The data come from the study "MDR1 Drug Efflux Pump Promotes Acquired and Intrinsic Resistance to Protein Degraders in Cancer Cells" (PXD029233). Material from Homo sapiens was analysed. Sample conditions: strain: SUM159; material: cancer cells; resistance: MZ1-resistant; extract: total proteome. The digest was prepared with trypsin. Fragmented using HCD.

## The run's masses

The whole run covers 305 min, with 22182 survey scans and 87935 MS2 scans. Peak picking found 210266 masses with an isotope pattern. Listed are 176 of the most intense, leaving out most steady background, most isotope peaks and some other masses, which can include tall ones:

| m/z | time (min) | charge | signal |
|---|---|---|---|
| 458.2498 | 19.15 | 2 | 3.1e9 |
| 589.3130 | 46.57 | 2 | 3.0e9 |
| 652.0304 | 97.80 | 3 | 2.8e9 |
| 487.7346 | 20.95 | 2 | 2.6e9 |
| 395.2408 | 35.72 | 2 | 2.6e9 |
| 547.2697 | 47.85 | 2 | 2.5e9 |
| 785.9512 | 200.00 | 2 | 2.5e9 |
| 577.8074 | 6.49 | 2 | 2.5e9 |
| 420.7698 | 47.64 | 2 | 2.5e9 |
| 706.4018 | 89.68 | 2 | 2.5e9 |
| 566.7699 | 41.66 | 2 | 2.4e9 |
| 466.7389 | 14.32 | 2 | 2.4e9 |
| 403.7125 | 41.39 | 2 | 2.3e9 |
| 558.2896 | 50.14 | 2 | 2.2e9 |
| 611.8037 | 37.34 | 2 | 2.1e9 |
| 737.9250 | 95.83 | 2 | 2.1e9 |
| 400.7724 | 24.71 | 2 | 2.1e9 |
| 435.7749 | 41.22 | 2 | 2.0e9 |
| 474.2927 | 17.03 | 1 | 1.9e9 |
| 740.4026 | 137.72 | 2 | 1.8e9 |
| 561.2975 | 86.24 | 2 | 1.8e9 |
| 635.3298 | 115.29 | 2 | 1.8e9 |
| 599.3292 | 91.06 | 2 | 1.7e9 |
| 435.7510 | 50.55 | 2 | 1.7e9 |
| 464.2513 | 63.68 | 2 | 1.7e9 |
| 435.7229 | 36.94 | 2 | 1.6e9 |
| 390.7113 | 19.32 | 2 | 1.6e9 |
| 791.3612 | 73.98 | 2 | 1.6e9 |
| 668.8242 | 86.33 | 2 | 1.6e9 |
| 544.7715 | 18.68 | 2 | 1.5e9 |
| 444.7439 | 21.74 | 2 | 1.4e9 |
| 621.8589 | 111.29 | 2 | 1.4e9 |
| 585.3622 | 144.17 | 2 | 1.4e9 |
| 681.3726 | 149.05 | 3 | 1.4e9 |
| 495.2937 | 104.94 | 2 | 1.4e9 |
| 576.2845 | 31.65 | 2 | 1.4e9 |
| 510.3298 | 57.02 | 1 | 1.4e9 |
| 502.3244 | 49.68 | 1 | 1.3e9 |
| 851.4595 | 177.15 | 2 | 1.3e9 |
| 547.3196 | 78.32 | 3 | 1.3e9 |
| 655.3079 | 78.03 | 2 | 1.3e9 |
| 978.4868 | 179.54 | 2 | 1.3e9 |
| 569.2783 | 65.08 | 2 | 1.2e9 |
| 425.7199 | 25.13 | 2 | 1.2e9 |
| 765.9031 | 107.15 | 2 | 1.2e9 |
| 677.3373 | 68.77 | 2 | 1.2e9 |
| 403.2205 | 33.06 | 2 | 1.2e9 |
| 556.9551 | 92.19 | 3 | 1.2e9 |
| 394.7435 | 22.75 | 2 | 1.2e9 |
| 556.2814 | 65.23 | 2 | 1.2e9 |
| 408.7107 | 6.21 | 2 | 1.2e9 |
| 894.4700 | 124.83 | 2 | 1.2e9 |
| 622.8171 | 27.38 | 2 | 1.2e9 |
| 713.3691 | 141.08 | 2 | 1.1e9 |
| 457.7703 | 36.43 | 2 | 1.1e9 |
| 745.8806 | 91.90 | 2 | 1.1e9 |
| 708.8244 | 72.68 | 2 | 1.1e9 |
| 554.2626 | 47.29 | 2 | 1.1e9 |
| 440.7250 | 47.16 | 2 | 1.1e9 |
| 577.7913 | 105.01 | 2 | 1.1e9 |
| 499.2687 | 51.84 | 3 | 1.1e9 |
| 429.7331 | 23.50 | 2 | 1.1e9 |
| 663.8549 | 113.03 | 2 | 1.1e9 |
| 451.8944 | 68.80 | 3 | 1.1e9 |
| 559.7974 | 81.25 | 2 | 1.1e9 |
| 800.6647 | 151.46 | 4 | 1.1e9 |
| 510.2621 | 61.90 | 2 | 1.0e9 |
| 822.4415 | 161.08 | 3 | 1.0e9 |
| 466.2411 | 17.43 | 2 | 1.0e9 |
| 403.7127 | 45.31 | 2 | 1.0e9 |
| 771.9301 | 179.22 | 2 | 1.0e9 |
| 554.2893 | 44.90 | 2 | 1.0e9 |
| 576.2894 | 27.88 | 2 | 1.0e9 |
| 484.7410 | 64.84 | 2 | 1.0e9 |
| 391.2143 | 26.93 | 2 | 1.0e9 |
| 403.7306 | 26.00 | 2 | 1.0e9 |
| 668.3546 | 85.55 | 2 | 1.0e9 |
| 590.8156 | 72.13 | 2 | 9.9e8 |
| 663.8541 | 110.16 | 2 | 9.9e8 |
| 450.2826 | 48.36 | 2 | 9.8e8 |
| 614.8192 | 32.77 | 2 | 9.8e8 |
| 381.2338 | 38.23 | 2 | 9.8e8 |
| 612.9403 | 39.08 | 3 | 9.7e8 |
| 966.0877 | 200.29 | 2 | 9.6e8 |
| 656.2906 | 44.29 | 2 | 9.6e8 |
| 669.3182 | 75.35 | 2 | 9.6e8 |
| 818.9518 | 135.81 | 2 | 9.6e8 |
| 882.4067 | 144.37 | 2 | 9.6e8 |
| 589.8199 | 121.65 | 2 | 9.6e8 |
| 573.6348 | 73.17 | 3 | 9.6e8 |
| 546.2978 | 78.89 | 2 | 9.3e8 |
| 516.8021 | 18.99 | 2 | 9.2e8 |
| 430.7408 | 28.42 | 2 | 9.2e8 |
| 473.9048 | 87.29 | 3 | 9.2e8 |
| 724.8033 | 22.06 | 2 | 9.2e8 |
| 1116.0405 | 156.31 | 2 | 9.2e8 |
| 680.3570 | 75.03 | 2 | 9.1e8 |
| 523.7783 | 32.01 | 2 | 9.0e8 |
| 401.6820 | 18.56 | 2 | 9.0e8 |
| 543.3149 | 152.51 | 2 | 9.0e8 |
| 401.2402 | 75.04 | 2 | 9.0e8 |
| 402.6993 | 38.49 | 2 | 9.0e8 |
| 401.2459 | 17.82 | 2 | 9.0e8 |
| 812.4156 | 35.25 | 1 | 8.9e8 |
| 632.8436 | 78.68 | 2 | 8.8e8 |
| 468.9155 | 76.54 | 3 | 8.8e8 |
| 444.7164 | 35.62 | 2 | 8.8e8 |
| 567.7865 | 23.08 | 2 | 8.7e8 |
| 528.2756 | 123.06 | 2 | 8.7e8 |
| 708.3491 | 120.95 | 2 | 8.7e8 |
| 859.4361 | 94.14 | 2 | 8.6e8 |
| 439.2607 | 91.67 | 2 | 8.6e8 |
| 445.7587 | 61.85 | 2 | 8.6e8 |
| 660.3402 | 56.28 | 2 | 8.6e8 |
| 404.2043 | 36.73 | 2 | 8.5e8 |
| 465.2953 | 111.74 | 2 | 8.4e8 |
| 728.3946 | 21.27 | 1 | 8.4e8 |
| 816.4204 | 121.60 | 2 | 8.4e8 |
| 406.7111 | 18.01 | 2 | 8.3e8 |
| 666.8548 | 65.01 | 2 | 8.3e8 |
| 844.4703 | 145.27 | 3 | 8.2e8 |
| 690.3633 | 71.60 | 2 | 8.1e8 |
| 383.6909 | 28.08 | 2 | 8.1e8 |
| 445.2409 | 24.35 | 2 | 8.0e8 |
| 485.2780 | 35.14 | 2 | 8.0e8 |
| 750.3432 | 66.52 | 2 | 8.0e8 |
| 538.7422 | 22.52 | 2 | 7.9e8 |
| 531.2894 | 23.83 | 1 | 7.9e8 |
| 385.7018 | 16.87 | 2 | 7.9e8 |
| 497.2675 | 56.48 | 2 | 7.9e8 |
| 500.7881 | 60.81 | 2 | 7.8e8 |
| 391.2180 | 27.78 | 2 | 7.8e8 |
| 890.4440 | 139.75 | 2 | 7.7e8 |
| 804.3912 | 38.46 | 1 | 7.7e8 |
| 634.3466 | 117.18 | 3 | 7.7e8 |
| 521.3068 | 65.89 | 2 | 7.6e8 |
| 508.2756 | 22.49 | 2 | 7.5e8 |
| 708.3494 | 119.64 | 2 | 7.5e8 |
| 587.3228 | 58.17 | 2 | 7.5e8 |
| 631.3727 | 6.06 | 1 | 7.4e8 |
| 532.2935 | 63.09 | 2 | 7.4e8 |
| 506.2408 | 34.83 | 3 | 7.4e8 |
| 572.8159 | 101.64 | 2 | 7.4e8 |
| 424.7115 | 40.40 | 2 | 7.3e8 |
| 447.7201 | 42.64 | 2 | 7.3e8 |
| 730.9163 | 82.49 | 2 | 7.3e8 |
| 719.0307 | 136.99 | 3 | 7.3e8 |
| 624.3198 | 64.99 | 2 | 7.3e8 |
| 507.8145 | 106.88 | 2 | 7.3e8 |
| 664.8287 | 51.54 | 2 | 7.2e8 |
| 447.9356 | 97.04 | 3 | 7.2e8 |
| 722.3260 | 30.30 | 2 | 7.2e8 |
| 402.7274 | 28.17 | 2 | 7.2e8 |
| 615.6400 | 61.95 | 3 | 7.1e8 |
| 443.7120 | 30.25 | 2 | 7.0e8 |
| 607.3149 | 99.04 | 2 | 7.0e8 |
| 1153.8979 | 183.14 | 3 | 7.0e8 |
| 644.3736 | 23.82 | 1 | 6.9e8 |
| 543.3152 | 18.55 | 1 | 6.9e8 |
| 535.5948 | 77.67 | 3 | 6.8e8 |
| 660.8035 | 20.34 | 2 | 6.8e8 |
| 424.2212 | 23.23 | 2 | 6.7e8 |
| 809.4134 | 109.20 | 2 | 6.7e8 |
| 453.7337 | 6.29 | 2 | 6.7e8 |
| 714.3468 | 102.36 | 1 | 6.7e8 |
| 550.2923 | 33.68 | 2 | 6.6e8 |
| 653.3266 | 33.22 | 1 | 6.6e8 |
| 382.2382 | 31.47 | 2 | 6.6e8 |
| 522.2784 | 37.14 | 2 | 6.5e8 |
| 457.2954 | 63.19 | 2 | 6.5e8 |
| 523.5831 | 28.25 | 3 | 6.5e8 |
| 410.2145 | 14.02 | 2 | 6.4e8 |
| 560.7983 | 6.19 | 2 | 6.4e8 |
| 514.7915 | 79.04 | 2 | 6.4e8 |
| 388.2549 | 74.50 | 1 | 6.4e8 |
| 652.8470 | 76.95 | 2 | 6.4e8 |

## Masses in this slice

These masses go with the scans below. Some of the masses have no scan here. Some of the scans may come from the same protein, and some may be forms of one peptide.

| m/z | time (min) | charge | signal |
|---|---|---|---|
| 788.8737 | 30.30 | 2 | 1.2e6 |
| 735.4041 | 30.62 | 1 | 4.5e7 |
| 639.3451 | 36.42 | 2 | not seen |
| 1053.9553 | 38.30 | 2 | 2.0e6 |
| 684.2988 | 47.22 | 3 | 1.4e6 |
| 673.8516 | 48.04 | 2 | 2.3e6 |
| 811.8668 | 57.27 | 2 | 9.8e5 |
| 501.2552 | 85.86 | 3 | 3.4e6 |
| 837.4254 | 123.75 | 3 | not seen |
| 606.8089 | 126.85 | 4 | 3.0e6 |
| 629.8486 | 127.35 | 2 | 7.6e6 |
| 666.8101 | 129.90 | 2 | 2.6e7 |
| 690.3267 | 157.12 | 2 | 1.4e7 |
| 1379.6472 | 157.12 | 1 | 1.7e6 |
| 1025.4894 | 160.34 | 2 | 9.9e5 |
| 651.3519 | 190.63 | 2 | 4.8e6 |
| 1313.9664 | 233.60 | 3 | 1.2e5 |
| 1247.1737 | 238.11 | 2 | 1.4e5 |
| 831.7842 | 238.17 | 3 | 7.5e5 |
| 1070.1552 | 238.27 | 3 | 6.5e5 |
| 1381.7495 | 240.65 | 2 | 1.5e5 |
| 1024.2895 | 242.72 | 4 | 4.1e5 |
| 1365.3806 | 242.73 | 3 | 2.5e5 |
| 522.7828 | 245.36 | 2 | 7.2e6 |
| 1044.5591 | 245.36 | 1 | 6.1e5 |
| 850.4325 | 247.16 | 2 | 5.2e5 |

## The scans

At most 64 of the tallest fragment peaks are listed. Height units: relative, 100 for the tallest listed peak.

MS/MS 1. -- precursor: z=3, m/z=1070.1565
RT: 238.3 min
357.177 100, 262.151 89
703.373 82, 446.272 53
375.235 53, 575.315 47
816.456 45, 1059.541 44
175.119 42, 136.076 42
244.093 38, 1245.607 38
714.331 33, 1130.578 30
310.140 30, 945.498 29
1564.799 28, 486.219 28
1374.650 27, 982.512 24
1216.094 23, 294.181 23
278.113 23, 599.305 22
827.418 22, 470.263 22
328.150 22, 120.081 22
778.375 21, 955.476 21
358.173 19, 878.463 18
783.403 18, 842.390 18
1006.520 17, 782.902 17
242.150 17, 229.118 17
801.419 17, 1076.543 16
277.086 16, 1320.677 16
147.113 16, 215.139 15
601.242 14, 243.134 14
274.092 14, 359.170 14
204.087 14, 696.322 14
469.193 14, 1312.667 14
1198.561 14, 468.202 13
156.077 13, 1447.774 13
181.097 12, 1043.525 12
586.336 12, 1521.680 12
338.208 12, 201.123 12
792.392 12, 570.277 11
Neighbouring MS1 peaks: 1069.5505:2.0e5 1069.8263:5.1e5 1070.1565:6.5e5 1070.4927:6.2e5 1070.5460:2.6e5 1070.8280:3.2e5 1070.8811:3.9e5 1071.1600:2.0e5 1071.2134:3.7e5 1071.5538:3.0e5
Proposed peptide: IDQIEDLQDQLEDMM[Oxidation]EDANEIQEALSR selected as M+1 (prob. 0.90); alternatively IDQIEDLQDQLEDM[Oxidation]MEDANEIQEALSR selected as M+1 (prob. 0.10)
Matched peaks (best match): 175.119: y1; 201.123: a2; 215.139: int(IE-CO); 229.118: b2; 242.150: int(QI); 243.134: int(IE); 244.093: int(DQ); 262.151: y2; 277.086: int(M[Oxidation]E); 357.177: b3; 375.235: y3; 446.272: y4; 470.263: b4; 486.219: int(DQIE); 575.315: y5; 599.305: b5; 696.322: b6-H2O; 703.373: y6; 714.331: b6; 816.456: y7; 827.418: b7; 945.498: y8; 955.476: b8; 1059.541: y9; 1130.578: y10; 1198.561: b10; 1245.607: y11; 1374.650: y12; 1521.680: y13

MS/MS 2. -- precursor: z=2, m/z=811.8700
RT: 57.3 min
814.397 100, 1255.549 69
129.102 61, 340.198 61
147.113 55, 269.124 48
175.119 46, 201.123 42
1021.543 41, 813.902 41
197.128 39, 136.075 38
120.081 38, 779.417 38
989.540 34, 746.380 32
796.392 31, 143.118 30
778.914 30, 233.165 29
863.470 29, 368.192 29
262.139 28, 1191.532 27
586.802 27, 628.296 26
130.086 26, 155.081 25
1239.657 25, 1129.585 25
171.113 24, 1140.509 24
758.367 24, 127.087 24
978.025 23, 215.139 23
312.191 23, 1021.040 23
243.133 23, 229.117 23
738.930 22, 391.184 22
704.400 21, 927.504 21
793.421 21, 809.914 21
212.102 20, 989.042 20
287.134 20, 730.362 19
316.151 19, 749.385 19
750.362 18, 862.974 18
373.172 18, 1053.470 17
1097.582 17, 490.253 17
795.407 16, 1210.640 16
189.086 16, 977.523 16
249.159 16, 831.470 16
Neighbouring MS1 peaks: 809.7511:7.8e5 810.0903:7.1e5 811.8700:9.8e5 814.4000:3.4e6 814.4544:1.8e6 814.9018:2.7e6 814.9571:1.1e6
Proposed peptide: GPNVDSSTDM[Oxidation]LVEDK (prob. 0.99)
Matched peaks: 127.087: a2; 129.102: y1-H2O; 130.086: y1-NH3; 147.113: y1; 155.081: b2; 262.139: y2; 269.124: b3; 340.198: a4; 368.192: b4; 373.172: y3-H2O; 391.184: y3; 490.253: y4; 750.362: y6; 1053.470: y9; 1140.509: y10; 1191.532: y11-CH4SO

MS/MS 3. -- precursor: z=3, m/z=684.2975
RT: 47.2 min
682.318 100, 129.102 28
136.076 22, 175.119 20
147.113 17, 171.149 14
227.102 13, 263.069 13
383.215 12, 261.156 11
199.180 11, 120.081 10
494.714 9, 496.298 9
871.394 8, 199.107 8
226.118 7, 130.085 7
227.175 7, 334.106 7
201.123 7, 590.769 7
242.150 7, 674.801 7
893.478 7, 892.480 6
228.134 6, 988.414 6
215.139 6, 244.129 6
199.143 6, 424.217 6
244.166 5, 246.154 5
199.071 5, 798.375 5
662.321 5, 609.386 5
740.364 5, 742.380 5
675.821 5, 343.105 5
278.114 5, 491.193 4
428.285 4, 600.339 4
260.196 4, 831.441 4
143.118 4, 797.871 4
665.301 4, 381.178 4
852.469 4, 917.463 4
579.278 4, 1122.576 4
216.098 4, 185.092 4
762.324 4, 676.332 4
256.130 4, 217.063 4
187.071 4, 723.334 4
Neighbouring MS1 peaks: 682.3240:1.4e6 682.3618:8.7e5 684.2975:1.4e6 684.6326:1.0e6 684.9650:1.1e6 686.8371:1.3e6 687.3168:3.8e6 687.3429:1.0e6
Proposed peptide: M[Oxidation]DANSATSEEM[Oxidation]NEIIHAR (prob. 0.90)
Matched peaks: 175.119: y1; 199.071: b2-CH4SO; 246.154: y2; 263.069: b2; 334.106: b3; 383.215: y3; 496.298: y4; 609.386: y5; 723.334: y12++; 852.469: y7

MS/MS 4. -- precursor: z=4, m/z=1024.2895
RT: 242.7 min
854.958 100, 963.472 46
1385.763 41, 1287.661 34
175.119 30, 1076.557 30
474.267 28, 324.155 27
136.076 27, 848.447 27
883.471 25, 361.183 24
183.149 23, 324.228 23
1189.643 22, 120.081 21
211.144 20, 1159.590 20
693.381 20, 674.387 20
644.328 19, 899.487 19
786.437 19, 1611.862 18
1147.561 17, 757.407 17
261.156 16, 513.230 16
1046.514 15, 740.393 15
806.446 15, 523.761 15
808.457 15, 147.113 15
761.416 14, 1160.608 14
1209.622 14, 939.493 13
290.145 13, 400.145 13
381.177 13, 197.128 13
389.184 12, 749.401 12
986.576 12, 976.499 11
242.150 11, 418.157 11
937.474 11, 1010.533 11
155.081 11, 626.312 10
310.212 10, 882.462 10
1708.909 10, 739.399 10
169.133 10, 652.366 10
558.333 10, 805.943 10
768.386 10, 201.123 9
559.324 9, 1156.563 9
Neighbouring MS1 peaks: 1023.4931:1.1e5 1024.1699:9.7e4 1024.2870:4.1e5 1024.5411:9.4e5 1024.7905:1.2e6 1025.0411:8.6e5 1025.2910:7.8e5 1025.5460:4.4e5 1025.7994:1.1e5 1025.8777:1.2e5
Proposed peptide: QDLTQSLIM[Oxidation]IQPILYAYSFSGPPEPVLLDSSSILADR (prob. 0.90)
Matched peaks: 120.081: imm(F); 136.076: imm(Y); 155.081: int(GP); 169.133: int(PV-CO); 175.119: y1; 183.149: int(PI-CO); 197.128: int(PV); 201.123: int(SL); 211.144: int(PI); 242.150: int(IQ); 290.145: y2; 310.212: int(PVL); 324.155: int(PPE); 324.228: int(PIL); 361.183: y3; 381.177: int(GPPE); 389.184: int(M[Oxidation]IQ); 474.267: y4; 674.387: y6; 693.381: y13++; 761.416: y7; 768.386: b7-H2O; 848.447: y8; 854.958: y16++; 882.462: b8-NH3; 883.471: y17++; 899.487: b8; 963.472: y9; 1046.514: b9; 1076.557: y10; 1189.643: y11; 1287.661: b11; 1385.763: y13; 1611.862: y15; 1708.909: y16

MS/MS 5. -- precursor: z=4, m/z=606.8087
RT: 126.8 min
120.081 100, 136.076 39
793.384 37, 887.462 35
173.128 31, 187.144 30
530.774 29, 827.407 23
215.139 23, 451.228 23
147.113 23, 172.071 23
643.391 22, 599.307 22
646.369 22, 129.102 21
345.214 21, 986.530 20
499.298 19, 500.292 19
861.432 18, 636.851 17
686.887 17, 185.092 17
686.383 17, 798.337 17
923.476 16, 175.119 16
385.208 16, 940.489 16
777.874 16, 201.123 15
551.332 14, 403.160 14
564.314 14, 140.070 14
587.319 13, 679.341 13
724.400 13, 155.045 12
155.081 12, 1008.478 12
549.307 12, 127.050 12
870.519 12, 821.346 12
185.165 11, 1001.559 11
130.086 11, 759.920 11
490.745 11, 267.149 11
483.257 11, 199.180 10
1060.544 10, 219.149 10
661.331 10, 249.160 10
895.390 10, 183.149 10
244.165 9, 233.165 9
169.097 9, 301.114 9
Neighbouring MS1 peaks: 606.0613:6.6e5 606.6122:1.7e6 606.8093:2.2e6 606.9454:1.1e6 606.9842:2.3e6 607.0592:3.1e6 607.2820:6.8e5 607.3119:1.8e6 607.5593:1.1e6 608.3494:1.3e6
Proposed peptide: ETSIFSYREDPIVYEIHPTK (prob. 0.90)
Matched peaks: 120.081: imm(F); 129.102: y1-H2O; 130.086: y1-NH3; 136.076: imm(Y); 147.113: y1; 345.214: y3; 724.400: y6; 887.462: y7; 986.530: y8

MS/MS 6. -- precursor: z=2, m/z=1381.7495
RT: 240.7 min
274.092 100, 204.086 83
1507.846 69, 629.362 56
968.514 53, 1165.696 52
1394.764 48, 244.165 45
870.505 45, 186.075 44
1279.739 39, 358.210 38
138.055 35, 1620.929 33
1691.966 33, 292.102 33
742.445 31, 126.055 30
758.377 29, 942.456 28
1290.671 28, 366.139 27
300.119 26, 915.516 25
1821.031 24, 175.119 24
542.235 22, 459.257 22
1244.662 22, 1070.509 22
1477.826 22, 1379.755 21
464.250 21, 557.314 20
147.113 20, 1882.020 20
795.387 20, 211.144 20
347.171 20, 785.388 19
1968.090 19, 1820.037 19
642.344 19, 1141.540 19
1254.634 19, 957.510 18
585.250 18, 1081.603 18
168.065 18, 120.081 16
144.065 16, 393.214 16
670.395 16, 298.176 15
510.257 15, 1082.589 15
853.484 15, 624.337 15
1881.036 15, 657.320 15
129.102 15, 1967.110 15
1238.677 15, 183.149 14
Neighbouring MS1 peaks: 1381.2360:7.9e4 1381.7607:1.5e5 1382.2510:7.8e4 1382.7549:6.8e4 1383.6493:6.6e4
Proposed peptide: GIDPDSPLFQAILDNPVVQLGLTNPK selected as M+1 (prob. 0.99)
Matched peaks: 120.081: imm(F); 129.102: y1-H2O; 147.113: y1; 183.149: int(PL-CO); 211.144: int(PL); 244.165: y2; 298.176: int(SPL); 300.119: int(PDS); 347.171: int(FQA); 358.210: y3; 459.257: y4; 510.257: int(PDSPL); 585.250: b6; 629.362: y6; 657.320: int(PDSPLF); 670.395: int(PLFQAI); 742.445: y7; 795.387: b8; 853.484: y8-NH3; 870.505: y8; 942.456: b9; 1070.509: b10; 1165.696: y11; 1238.677: y23++; 1254.634: b12; 1279.739: y12; 1394.764: y13; 1507.846: y14; 1620.929: y15; 1691.966: y16; 1820.037: y17; 1821.031: y17 M+1; 1967.110: y18

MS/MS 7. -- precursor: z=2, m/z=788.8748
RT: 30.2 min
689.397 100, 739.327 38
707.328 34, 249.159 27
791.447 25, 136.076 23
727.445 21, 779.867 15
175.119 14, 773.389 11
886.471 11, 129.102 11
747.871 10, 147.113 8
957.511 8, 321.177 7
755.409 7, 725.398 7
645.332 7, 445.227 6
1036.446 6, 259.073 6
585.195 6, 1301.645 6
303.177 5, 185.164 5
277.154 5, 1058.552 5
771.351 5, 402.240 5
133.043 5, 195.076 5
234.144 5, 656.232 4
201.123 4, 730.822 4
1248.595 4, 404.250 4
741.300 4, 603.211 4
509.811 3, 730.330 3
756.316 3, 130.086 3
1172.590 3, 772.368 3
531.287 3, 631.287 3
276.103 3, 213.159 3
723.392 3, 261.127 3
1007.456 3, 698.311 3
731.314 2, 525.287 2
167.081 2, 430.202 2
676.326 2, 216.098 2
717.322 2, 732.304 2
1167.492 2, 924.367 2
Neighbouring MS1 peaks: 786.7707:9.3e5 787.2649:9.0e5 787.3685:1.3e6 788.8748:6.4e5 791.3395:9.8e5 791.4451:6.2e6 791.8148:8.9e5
Proposed peptide: QM[Oxidation]ENTALQNEVQR (prob. 0.99)
Matched peaks: 175.119: y1; 259.073: b2-NH3; 276.103: b2; 303.177: y2; 402.240: y3; 531.287: y4; 603.211: b5-NH3; 645.332: y5; 773.389: y6; 779.867: prec-H2O++; 886.471: y7; 957.511: y8; 1058.552: y9; 1172.590: y10; 1301.645: y11

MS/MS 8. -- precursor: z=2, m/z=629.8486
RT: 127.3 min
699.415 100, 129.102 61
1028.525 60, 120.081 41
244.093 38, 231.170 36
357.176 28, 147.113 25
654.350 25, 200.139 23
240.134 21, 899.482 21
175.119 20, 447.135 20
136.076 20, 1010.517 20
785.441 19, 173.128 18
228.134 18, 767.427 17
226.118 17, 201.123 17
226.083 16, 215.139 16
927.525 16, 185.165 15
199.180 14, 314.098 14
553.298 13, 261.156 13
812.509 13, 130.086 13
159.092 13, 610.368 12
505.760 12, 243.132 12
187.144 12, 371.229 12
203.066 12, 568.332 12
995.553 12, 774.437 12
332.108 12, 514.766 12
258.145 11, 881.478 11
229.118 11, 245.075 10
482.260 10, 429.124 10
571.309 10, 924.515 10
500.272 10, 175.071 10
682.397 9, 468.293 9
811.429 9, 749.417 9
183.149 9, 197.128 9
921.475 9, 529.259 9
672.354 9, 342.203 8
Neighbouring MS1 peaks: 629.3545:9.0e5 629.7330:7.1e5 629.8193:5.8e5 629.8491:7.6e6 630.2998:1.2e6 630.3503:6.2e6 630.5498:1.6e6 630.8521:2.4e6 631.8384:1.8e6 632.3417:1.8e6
Proposed peptide: EKLEATINELV (prob. 0.99)
Matched peaks: 231.170: y2; 240.134: b2-H2O; 258.145: b2; 342.203: y3-H2O; 357.176: int(INE); 371.229: b3; 482.260: b4-H2O; 500.272: b4; 505.760: b9-H2O++; 514.766: b9++; 553.298: b5-H2O; 571.309: b5; 654.350: b6-H2O; 672.354: b6; 767.427: b7-H2O; 785.441: b7; 881.478: b8-H2O; 899.482: b8; 1010.517: b9-H2O; 1028.525: b9

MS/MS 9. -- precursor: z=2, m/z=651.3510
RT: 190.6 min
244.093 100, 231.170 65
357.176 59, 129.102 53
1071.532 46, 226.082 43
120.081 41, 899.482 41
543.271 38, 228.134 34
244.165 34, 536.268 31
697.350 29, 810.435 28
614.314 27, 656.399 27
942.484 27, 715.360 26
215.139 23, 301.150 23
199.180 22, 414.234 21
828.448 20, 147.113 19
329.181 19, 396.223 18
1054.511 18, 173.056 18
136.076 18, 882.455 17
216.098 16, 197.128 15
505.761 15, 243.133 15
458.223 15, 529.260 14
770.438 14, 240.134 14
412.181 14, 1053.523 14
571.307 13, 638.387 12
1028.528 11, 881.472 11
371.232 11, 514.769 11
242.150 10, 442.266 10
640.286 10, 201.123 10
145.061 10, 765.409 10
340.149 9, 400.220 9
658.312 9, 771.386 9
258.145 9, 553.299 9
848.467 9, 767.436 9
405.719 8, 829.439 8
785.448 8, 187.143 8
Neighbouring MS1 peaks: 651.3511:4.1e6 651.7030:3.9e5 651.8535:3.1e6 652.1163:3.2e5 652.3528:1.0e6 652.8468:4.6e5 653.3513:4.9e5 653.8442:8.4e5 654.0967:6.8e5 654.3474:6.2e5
Compared with scan 8, the neutral mass is about 43.00 Da heavier. Shared peaks include that scan's y2. Shifted by that mass: scan 8's b2 to 301.150, b3 to 414.234, b4 to 543.271, b5 to 614.314, b6 to 715.360.
Proposed peptide: [Carbamyl]-EKLEATINELV (prob. 0.70)
Matched peaks: 145.061: a1; 173.056: b1; 231.170: y2; 301.150: b2; 329.181: int(TIN); 357.176: int(INE); 396.223: b3-H2O; 400.220: int(ATIN); 405.719: b7-H2O++; 414.234: b3; 442.266: int(KLEA); 458.223: int(TINE); 536.268: b9++; 543.271: b4; 614.314: b5; 697.350: b6-H2O; 715.360: b6; 810.435: b7-H2O; 828.448: b7; 942.484: b8; 1053.523: b9-H2O; 1054.511: b9-NH3; 1071.532: b9

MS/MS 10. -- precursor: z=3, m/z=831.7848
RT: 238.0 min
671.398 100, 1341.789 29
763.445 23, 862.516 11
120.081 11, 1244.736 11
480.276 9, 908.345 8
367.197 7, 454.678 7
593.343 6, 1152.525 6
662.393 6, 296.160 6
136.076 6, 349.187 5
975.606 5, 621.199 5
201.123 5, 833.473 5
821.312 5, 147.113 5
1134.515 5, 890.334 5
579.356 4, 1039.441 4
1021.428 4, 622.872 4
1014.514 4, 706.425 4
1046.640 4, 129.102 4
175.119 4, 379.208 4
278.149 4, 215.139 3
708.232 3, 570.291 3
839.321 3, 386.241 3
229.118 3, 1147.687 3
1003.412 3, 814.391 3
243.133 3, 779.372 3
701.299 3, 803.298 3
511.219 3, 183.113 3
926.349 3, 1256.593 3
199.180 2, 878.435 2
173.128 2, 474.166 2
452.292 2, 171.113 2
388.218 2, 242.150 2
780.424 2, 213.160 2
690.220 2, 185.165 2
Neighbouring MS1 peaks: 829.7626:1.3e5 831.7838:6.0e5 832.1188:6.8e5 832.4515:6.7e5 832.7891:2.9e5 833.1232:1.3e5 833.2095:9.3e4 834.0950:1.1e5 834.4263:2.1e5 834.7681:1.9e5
Proposed peptide: ESM[Oxidation]QM[Oxidation]SLSLLPPTALVGLITFGR (prob. 0.90)
Matched peaks: 120.081: imm(F); 171.113: int(GL); 173.128: int(SL-CO); 175.119: y1; 183.113: int(SL-H2O); 185.165: int(LV-CO); 201.123: int(SL); 213.160: int(LV); 215.139: int(IT); 278.149: int(PPT-H2O); 296.160: int(PPT); 367.197: int(PPTA); 379.208: y3; 474.166: b4-H2O; 593.343: y5; 621.199: b5-H2O; 622.872: y12++; 662.393: y13-H2O++; 671.398: y13++; 706.425: y6; 708.232: b6-H2O; 763.445: y7; 821.312: b7-H2O; 839.321: b7; 862.516: y8; 908.345: b8-H2O; 926.349: b8; 975.606: y9; 1021.428: b9-H2O; 1039.441: b9; 1046.640: y10; 1134.515: b10-H2O; 1147.687: y11; 1152.525: b10; 1244.736: y12; 1341.789: y13

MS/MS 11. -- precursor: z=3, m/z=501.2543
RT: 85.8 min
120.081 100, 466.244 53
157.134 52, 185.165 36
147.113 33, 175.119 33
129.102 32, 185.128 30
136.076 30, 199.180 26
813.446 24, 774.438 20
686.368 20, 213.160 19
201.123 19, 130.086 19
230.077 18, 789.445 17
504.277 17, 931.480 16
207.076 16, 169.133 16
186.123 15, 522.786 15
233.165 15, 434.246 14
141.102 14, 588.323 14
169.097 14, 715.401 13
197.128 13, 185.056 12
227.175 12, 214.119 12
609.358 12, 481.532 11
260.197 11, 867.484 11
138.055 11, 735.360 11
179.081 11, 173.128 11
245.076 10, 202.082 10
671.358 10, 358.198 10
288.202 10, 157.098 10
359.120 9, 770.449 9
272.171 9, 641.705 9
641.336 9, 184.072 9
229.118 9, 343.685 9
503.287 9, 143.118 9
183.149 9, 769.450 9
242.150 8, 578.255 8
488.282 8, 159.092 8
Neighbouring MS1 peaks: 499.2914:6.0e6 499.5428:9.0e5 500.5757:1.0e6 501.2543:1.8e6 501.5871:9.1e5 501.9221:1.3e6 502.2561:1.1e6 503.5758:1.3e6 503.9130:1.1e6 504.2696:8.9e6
Proposed peptide: NDEVLPVM[Oxidation]YIHR (prob. 0.98)
Matched peaks: 136.076: imm(Y); 175.119: y1; 202.082: a2; 230.077: b2; 359.120: b3; 434.246: y7-CH4SO++; 466.244: y7++; 522.786: y8++; 588.323: y4; 671.358: y5-CH4SO; 735.360: y5; 867.484: y7-CH4SO; 931.480: y7

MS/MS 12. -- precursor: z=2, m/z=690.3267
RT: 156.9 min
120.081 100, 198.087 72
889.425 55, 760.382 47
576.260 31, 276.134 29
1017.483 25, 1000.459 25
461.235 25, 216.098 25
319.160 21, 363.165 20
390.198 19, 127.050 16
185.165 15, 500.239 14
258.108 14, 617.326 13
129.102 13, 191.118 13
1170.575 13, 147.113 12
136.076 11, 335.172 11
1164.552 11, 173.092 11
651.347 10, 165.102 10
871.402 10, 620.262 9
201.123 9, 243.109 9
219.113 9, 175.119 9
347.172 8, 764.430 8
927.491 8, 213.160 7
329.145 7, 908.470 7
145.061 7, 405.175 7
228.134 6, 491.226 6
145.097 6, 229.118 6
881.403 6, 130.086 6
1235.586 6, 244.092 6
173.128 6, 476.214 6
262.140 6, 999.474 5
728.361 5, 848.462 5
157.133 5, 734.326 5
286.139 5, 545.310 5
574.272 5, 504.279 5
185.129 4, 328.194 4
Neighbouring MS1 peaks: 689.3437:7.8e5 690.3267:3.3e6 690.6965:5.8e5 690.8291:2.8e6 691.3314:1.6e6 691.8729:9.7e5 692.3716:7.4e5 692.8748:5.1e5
Proposed peptide: [Carbamyl]-TAFQEALDAAGDK (prob. 0.90)
Matched peaks: 120.081: imm(F); 129.102: y1-H2O; 130.086: y1-NH3; 145.061: b1; 147.113: y1; 157.133: int(AL-CO); 185.129: int(AL); 191.118: int(AF-CO); 198.087: b2-H2O; 201.123: int(LD-CO); 216.098: b2; 219.113: int(AF); 229.118: int(LD); 244.092: int(AGD); 258.108: int(QE); 262.140: y2; 276.134: int(FQ); 319.160: y3; 329.145: int(QEA); 335.172: a3; 347.172: int(AFQ); 363.165: b3; 390.198: y4; 405.175: int(FQE); 461.235: y5; 476.214: int(AFQE); 491.226: b4; 500.239: y10-H2O++; 574.272: y11-NH3++; 576.260: y6; 620.262: b5; 760.382: y8; 889.425: y9; 999.474: y10-H2O; 1000.459: y10-NH3; 1017.483: y10; 1164.552: y11; 1235.586: y12

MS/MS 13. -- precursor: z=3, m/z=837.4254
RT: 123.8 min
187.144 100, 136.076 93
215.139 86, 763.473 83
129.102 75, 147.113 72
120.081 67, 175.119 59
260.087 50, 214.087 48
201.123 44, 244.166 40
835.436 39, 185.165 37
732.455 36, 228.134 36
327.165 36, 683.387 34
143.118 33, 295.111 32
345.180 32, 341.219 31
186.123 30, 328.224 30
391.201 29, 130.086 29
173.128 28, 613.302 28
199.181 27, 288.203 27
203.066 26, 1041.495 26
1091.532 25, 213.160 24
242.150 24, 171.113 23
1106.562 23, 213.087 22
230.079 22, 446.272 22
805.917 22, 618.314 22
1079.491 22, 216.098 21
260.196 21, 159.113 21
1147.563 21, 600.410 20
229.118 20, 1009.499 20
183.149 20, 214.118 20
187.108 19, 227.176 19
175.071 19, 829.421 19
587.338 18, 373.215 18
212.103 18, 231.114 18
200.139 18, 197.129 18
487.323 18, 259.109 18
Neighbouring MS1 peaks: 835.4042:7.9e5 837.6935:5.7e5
Proposed peptide: TILVYSRPPC[Carbamidomethyl]QPQFSLTEPM[Oxidation]K selected as M+2 (prob. 0.50)
Matched peaks: 120.081: imm(F); 129.102: y1-H2O; 130.086: y1-NH3; 136.076: imm(Y); 147.113: y1; 187.144: a2; 197.129: b2-H2O; 215.139: b2; 328.224: b3; 391.201: y3; 835.436: b14-H2O++; 1009.499: y17-CH4SO++; 1041.495: y17++; 1147.563: y19++

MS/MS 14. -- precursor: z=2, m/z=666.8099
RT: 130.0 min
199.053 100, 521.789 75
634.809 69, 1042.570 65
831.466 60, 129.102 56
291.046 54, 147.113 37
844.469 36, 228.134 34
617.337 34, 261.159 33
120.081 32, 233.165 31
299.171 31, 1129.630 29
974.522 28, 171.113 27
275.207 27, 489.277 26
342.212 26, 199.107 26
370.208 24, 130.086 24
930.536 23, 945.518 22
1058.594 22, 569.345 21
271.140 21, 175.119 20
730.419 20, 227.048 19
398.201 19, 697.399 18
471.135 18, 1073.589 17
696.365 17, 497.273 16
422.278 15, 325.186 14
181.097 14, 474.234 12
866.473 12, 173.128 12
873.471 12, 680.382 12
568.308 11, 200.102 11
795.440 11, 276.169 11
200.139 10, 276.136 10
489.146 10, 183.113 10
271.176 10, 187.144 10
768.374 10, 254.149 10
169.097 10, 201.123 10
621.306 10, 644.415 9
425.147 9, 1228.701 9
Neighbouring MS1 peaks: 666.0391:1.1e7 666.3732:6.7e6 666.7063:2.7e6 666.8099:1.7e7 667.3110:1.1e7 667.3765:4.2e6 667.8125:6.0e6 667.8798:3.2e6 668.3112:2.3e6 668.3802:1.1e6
Proposed peptide: C[Pyro-carbamidomethyl]M[Oxidation]PTFQFFKK (prob. 0.90)
Matched peaks: 120.081: imm(F); 129.102: y1-H2O; 130.086: y1-NH3; 147.113: y1; 227.048: b2-CH4SO; 275.207: y2; 291.046: b2; 422.278: y3; 425.147: b4-CH4SO; 471.135: b4-H2O; 474.234: int(PTFQ); 489.146: b4; 521.789: y8++; 569.345: y4; 621.306: int(PTFQF); 634.809: prec-CH4SO++; 680.382: y5-NH3; 697.399: y5; 768.374: int(PTFQFF); 844.469: y6; 945.518: y7; 1042.570: y8

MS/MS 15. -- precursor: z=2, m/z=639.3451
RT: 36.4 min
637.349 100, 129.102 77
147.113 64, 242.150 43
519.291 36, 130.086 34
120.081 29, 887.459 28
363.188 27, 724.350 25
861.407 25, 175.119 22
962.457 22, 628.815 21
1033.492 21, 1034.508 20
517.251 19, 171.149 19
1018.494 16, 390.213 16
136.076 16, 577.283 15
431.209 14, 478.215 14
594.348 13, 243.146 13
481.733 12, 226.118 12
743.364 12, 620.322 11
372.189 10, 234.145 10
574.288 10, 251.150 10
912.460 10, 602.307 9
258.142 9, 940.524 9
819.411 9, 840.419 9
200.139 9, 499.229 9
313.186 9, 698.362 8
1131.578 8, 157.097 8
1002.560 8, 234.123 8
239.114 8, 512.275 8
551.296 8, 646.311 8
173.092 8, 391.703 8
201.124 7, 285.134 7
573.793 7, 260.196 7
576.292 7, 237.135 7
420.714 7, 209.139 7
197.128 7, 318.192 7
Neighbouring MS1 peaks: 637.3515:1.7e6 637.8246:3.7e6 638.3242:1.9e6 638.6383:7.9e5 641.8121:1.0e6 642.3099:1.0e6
Proposed peptide: KM[Oxidation]EQLEDKIK (prob. 0.90)
Matched peaks: 129.102: y1-H2O; 130.086: y1-NH3; 147.113: y1; 260.196: y2; 646.311: b5; 1002.560: y8; 1018.494: b8; 1131.578: b9
Further peaks fit a co-eluting peptide: AGIATHFVDSEK, 2+, precursor 637.82. Ions: 242.150: b3; 313.186: b4; 363.188: y3; 478.215: y4; 551.296: b6; 577.283: y5; 698.362: b7; 724.350: y6; 861.407: y7; 912.460: b9; 962.457: y8; 1033.492: y9

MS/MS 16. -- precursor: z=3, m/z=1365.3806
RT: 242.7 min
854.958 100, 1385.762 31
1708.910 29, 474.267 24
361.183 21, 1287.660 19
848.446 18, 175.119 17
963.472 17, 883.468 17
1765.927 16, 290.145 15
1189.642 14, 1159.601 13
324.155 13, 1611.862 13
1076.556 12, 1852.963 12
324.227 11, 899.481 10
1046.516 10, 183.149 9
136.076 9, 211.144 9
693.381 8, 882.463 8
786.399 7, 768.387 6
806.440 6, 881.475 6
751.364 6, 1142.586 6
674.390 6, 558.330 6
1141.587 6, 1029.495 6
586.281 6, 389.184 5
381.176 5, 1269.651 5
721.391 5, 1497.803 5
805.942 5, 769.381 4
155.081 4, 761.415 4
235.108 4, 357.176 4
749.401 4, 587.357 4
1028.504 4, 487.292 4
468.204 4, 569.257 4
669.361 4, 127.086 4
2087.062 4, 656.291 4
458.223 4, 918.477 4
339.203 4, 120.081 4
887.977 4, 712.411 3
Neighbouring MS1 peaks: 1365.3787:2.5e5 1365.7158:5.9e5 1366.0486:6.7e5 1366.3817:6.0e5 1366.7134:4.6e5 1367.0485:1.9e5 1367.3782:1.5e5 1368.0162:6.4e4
The same neutral mass as scan 4, at another charge and at about the same time. Shared peaks include that scan's y10, y11, y13, y13++, y15, y16, y16++ and y17++.
Proposed peptide: QDLTQSLIM[Oxidation]IQPILYAYSFSGPPEPVLLDSSSILADR (prob. 0.99)
Matched peaks: 120.081: imm(F); 127.086: int(GP-CO); 136.076: imm(Y); 155.081: int(GP); 175.119: y1; 183.149: int(PI-CO); 211.144: int(PI); 235.108: int(YA); 290.145: y2; 324.155: int(PPE); 324.227: int(PIL); 339.203: int(IQP); 357.176: b3; 361.183: y3; 381.176: int(GPPE); 389.184: int(M[Oxidation]IQ); 458.223: b4; 474.267: y4; 487.292: int(LIM[Oxidation]I); 558.330: int(PILYA); 569.257: b5-NH3; 586.281: b5; 656.291: b6-NH3; 693.381: y13++; 721.391: int(PILYAY); 761.415: y7; 768.387: b7-H2O; 786.399: b7; 848.446: y8; 854.958: y16++; 881.475: b8-H2O; 882.463: b8-NH3; 883.468: y17++; 899.481: b8; 918.477: y18-NH3++; 963.472: y9; 1028.504: b9-H2O; 1029.495: b9-NH3; 1046.516: b9; 1076.556: y10; 1141.587: b10-H2O; 1142.586: b10-H2O M+1; 1159.601: b10; 1189.642: y11; 1269.651: b11-H2O; 1287.660: b11; 1385.762: y13; 1497.803: b13; 1611.862: y15; 1708.910: y16; 1765.927: y17; 1852.963: y18; 2087.062: y20

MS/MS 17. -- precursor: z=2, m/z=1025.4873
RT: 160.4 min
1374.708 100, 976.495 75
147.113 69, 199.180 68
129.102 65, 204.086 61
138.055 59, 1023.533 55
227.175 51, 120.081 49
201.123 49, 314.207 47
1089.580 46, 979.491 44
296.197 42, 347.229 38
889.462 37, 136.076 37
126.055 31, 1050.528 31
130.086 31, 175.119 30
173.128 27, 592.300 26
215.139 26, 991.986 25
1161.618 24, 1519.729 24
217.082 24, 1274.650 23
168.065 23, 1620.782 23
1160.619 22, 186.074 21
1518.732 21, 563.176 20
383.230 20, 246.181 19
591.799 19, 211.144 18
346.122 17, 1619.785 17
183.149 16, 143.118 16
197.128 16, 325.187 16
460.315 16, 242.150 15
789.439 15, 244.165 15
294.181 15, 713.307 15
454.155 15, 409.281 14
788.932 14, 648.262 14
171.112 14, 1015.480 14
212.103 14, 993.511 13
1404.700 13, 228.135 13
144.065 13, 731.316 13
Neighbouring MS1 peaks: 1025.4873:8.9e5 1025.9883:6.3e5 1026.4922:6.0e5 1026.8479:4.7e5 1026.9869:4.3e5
Proposed peptide: SEEGC[Carbamidomethyl]IPNIAPDIC[Carbamidomethyl]IAYK (prob. 0.90)
Matched peaks: 129.102: y1-H2O; 130.086: y1-NH3; 136.076: imm(Y); 147.113: y1; 217.082: b2; 346.122: b3; 563.176: b5; 979.491: y8; 1050.528: y9; 1374.708: y12

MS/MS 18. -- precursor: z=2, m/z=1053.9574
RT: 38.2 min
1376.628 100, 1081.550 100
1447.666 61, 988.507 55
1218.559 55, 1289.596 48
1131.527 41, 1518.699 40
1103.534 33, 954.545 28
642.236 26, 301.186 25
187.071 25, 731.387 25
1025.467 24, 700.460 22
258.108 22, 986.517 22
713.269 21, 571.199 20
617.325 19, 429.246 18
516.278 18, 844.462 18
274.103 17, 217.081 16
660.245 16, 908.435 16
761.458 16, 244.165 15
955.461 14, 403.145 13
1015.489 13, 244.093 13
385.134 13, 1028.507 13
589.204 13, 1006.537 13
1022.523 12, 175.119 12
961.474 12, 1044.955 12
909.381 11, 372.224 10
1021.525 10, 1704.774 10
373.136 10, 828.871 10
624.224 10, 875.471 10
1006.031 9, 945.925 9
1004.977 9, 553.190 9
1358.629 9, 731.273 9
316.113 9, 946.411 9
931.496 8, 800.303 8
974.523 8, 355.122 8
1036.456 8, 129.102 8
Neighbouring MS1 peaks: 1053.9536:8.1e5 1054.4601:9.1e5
Proposed peptide: SEGEGEAASADDGSLNTSGAGPK (prob. 0.99)
Matched peaks: 129.102: y1-H2O; 187.071: int(EG); 217.081: b2; 244.093: int(GEG); 244.165: y2; 258.108: int(GEA); 274.103: b3; 301.186: y3; 316.113: int(EGE); 372.224: y4; 373.136: int(EGEG); 385.134: b4-H2O; 403.145: b4; 429.246: y5; 516.278: y6; 571.199: b6-H2O; 589.204: b6; 617.325: y7; 642.236: b7-H2O; 660.245: b7; 713.269: b8-H2O; 800.303: b9-H2O; 844.462: y9; 945.925: y21++; 988.507: y11; 1044.955: prec-H2O++; 1103.534: y12; 1218.559: y13; 1289.596: y14; 1358.629: y15-H2O; 1376.628: y15; 1447.666: y16; 1518.699: y17; 1704.774: y19

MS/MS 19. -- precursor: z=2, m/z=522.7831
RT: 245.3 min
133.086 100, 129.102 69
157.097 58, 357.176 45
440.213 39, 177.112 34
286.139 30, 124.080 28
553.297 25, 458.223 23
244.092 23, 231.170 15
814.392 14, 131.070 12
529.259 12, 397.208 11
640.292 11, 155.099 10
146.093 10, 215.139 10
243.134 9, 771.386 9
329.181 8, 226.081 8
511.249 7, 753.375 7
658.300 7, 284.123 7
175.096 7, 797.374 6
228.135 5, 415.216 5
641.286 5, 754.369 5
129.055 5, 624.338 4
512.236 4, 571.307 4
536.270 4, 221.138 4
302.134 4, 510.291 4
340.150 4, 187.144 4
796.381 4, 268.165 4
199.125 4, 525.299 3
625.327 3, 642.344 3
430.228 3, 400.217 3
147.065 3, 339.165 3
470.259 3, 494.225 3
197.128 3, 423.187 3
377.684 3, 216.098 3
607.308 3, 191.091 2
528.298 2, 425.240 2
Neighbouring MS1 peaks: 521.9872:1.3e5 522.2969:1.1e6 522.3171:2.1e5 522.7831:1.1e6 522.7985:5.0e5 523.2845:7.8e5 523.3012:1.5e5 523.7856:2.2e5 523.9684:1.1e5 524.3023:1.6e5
Compared with scan 8, the neutral mass is about 214.13 Da lighter. Shared peaks include scan 8's y2. Moved by the same mass: that scan's b3 to 157.097 (b1 here), b4 to 286.139 (b2 here), b5 to 357.176 (b3 here), b6 to 458.223 (b4 here), b7 to 571.307 (b5 here).
Proposed peptide: [Carbamyl]-LEATINELV (prob. 0.90)
Matched peaks: 129.102: a1; 157.097: b1; 187.144: int(TI-CO); 197.128: int(TI-H2O); 215.139: int(TI); 216.098: int(NE-CO); 226.081: int(NE-H2O); 228.135: int(IN); 231.170: y2; 243.134: int(EL); 244.092: int(NE); 284.123: int(EAT-H2O); 286.139: b2; 302.134: int(EAT); 329.181: a3; 339.165: b3-H2O; 357.176: b3; 400.217: int(ATIN); 415.216: int(EATI); 430.228: a4; 440.213: b4-H2O; 458.223: b4; 470.259: int(INEL); 553.297: b5-H2O; 571.307: b5; 796.381: b7-H2O; 814.392: b7

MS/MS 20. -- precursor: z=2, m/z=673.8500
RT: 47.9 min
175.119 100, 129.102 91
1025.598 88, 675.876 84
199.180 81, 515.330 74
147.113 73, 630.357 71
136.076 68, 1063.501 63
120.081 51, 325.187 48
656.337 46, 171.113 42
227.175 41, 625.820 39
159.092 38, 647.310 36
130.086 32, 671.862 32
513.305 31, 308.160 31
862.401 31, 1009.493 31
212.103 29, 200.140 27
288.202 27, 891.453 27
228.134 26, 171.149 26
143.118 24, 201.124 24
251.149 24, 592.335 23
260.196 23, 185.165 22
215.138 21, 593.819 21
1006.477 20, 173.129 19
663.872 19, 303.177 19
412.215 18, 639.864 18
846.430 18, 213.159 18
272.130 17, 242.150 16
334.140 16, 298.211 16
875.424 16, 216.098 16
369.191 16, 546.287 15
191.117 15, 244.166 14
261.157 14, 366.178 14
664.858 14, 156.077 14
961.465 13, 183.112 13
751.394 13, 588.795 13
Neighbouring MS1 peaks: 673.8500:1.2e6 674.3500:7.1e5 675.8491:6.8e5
Proposed peptide: LGLGDSNNQSTLK (prob. 0.99)
Matched peaks: 129.102: y1-H2O; 130.086: y1-NH3; 143.118: a2; 147.113: y1; 171.113: b2; 260.196: y2; 588.795: y11++; 891.453: y8; 1006.477: y9; 1063.501: y10

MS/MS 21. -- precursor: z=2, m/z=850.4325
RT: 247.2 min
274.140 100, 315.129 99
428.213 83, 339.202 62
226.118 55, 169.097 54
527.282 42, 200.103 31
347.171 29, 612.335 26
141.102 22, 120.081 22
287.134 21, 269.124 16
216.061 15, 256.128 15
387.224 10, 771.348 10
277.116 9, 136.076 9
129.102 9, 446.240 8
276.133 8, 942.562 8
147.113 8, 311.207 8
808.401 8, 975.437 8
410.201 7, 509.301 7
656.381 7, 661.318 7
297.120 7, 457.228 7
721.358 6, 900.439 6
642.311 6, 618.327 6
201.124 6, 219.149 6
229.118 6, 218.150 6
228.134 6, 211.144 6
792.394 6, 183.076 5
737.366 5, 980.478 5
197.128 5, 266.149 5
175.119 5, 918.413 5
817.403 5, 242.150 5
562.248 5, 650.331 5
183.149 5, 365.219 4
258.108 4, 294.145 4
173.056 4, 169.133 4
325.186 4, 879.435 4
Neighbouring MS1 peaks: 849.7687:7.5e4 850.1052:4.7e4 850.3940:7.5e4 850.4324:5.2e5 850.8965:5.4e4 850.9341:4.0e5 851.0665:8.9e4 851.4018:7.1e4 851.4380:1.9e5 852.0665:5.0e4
Proposed peptide: [Carbamyl]-DGVLVDEFGLPQIPAS (prob. 0.90)
Matched peaks: 120.081: imm(F); 141.102: int(PA-CO); 169.097: int(PA); 183.149: int(LP-CO); 211.144: int(LP); 216.061: b2; 226.118: int(PQ); 242.150: int(QI); 256.128: y3-H2O; 274.140: y3; 277.116: int(EF); 287.134: a3; 297.120: b3-H2O; 315.129: b3; 339.202: int(LPQ); 387.224: y4; 410.201: b4-H2O; 428.213: b4; 457.228: int(LVDE); 527.282: b5; 612.335: y6; 642.311: b6; 771.348: b7; 918.413: b8; 975.437: b9

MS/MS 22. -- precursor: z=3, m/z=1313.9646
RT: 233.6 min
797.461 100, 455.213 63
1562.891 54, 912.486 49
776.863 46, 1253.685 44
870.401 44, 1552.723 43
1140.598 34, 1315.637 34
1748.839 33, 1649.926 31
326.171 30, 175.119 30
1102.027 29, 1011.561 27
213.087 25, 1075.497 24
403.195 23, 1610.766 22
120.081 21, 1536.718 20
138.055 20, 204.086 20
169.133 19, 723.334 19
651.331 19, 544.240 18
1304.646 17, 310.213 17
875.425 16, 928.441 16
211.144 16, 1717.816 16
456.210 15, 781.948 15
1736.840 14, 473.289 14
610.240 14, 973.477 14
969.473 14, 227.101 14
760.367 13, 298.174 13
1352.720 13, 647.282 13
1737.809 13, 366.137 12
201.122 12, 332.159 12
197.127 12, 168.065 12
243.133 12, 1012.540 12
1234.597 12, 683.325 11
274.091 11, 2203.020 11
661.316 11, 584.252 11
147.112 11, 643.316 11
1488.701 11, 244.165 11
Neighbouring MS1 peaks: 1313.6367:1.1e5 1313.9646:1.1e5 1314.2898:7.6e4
Proposed peptide: AAEALTN[Deamidated]GAQFPESFTVPDLEPVPEDELVFLM[Oxidation]DNSK selected as M+2 (prob. 0.85)
Matched peaks: 120.081: imm(F); 147.112: y1; 298.174: int(TVP); 326.171: int(PDL); 455.213: int(PDLE); 584.252: int(PEDEL); 610.240: y5; 651.331: int(PDLEPV); 661.316: int(PESFTV); 683.325: int(PEDELV); 723.334: y6; 776.863: y13++; 870.401: y7; 928.441: b10; 969.473: y8; 1075.497: b11; 1102.027: y19++; 1552.723: y13; 1717.816: b17-H2O; 1748.839: y15; 2203.020: y19

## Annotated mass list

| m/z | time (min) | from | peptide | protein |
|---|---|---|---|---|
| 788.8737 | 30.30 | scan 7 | QM[Oxidation]ENTALQNEVQR | TRIP11 |
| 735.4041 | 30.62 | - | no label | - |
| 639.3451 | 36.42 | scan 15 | KM[Oxidation]EQLEDKIK | TRIP11 |
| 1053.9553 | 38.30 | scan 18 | SEGEGEAASADDGSLNTSGAGPK | BABAM1 |
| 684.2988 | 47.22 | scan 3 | M[Oxidation]DANSATSEEM[Oxidation]NEIIHAR | ORC3 |
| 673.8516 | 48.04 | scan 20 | LGLGDSNNQSTLK | HERC1 |
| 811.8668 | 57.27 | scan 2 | GPNVDSSTDM[Oxidation]LVEDK | MTMR3 |
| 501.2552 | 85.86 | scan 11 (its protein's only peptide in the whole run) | NDEVLPVM[Oxidation]YIHR | SNIP1 (rests on one peptide) |
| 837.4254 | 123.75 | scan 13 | TILVYSRPPC[Carbamidomethyl]QPQFSLTEPM[Oxidation]K selected as M+2 (uncertain) | BABAM1, if the peptide is right |
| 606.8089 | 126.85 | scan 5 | ETSIFSYREDPIVYEIHPTK | MET |
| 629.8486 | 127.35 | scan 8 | EKLEATINELV | TXN |
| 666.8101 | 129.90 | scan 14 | C[Pyro-carbamidomethyl]M[Oxidation]PTFQFFKK | TXN |
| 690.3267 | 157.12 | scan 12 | [Carbamyl]-TAFQEALDAAGDK | TXN |
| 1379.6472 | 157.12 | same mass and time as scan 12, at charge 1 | [Carbamyl]-TAFQEALDAAGDK | TXN |
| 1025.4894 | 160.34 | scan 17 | SEEGC[Carbamidomethyl]IPNIAPDIC[Carbamidomethyl]IAYK | ORC3 |
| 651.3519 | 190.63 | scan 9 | [Carbamyl]-EKLEATINELV (uncertain) | TXN, if the peptide is right |
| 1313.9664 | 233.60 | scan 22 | AAEALTN[Deamidated]GAQFPESFTVPDLEPVPEDELVFLM[Oxidation]DNSK selected as M+2 | HERC1 |
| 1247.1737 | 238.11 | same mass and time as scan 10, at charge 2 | ESM[Oxidation]QM[Oxidation]SLSLLPPTALVGLITFGR | SEC23A |
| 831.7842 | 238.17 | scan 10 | ESM[Oxidation]QM[Oxidation]SLSLLPPTALVGLITFGR | SEC23A |
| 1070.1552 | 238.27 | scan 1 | IDQIEDLQDQLEDMM[Oxidation]EDANEIQEALSR selected as M+1 (site uncertain) | CHMP5 |
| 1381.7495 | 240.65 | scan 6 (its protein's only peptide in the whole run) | GIDPDSPLFQAILDNPVVQLGLTNPK selected as M+1 | UBAC1 (rests on one peptide) |
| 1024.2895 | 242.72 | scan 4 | QDLTQSLIM[Oxidation]IQPILYAYSFSGPPEPVLLDSSSILADR | SEC23A |
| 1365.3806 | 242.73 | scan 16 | QDLTQSLIM[Oxidation]IQPILYAYSFSGPPEPVLLDSSSILADR | SEC23A |
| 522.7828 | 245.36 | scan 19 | [Carbamyl]-LEATINELV | TXN |
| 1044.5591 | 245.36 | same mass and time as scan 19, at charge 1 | [Carbamyl]-LEATINELV | TXN |
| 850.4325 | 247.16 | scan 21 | [Carbamyl]-DGVLVDEFGLPQIPAS | CHMP5 |

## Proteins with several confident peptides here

- Scans 1 and 21: 2 peptides of Charged multivesicular body protein 5 (CHMP5, Q9NZZ3). These scans cover residues 125-151 and 204-219 of its 219 residues.
- Scans 3 and 17: 2 peptides of Origin recognition complex subunit 3 (ORC3, Q9UBD5). These scans cover residues 617-634 and 662-679 of its 711 residues.
- Scans 4, 10 and 16: 2 peptides of Protein transport protein Sec23A (SEC23A, Q15436). These scans cover residues 149-171 and 610-646 of its 765 residues.
- Scans 7 and 15: 2 peptides of Thyroid receptor-interacting protein 11 (TRIP11, Q15643). These scans cover residues 307-316 and 1557-1569 of its 1979 residues.
- Scans 8, 12, 14 and 19: 4 peptides of Thioredoxin (TXN, P10599). These scans cover residues 9-21, 73-82 and 95-105 of its 105 residues. Scan 9 may belong here too.
- Scans 20 and 22: 2 peptides of Probable E3 ubiquitin-protein ligase HERC1 (HERC1, Q15751). These scans cover residues 435-447 and 3936-3971 of its 4861 residues.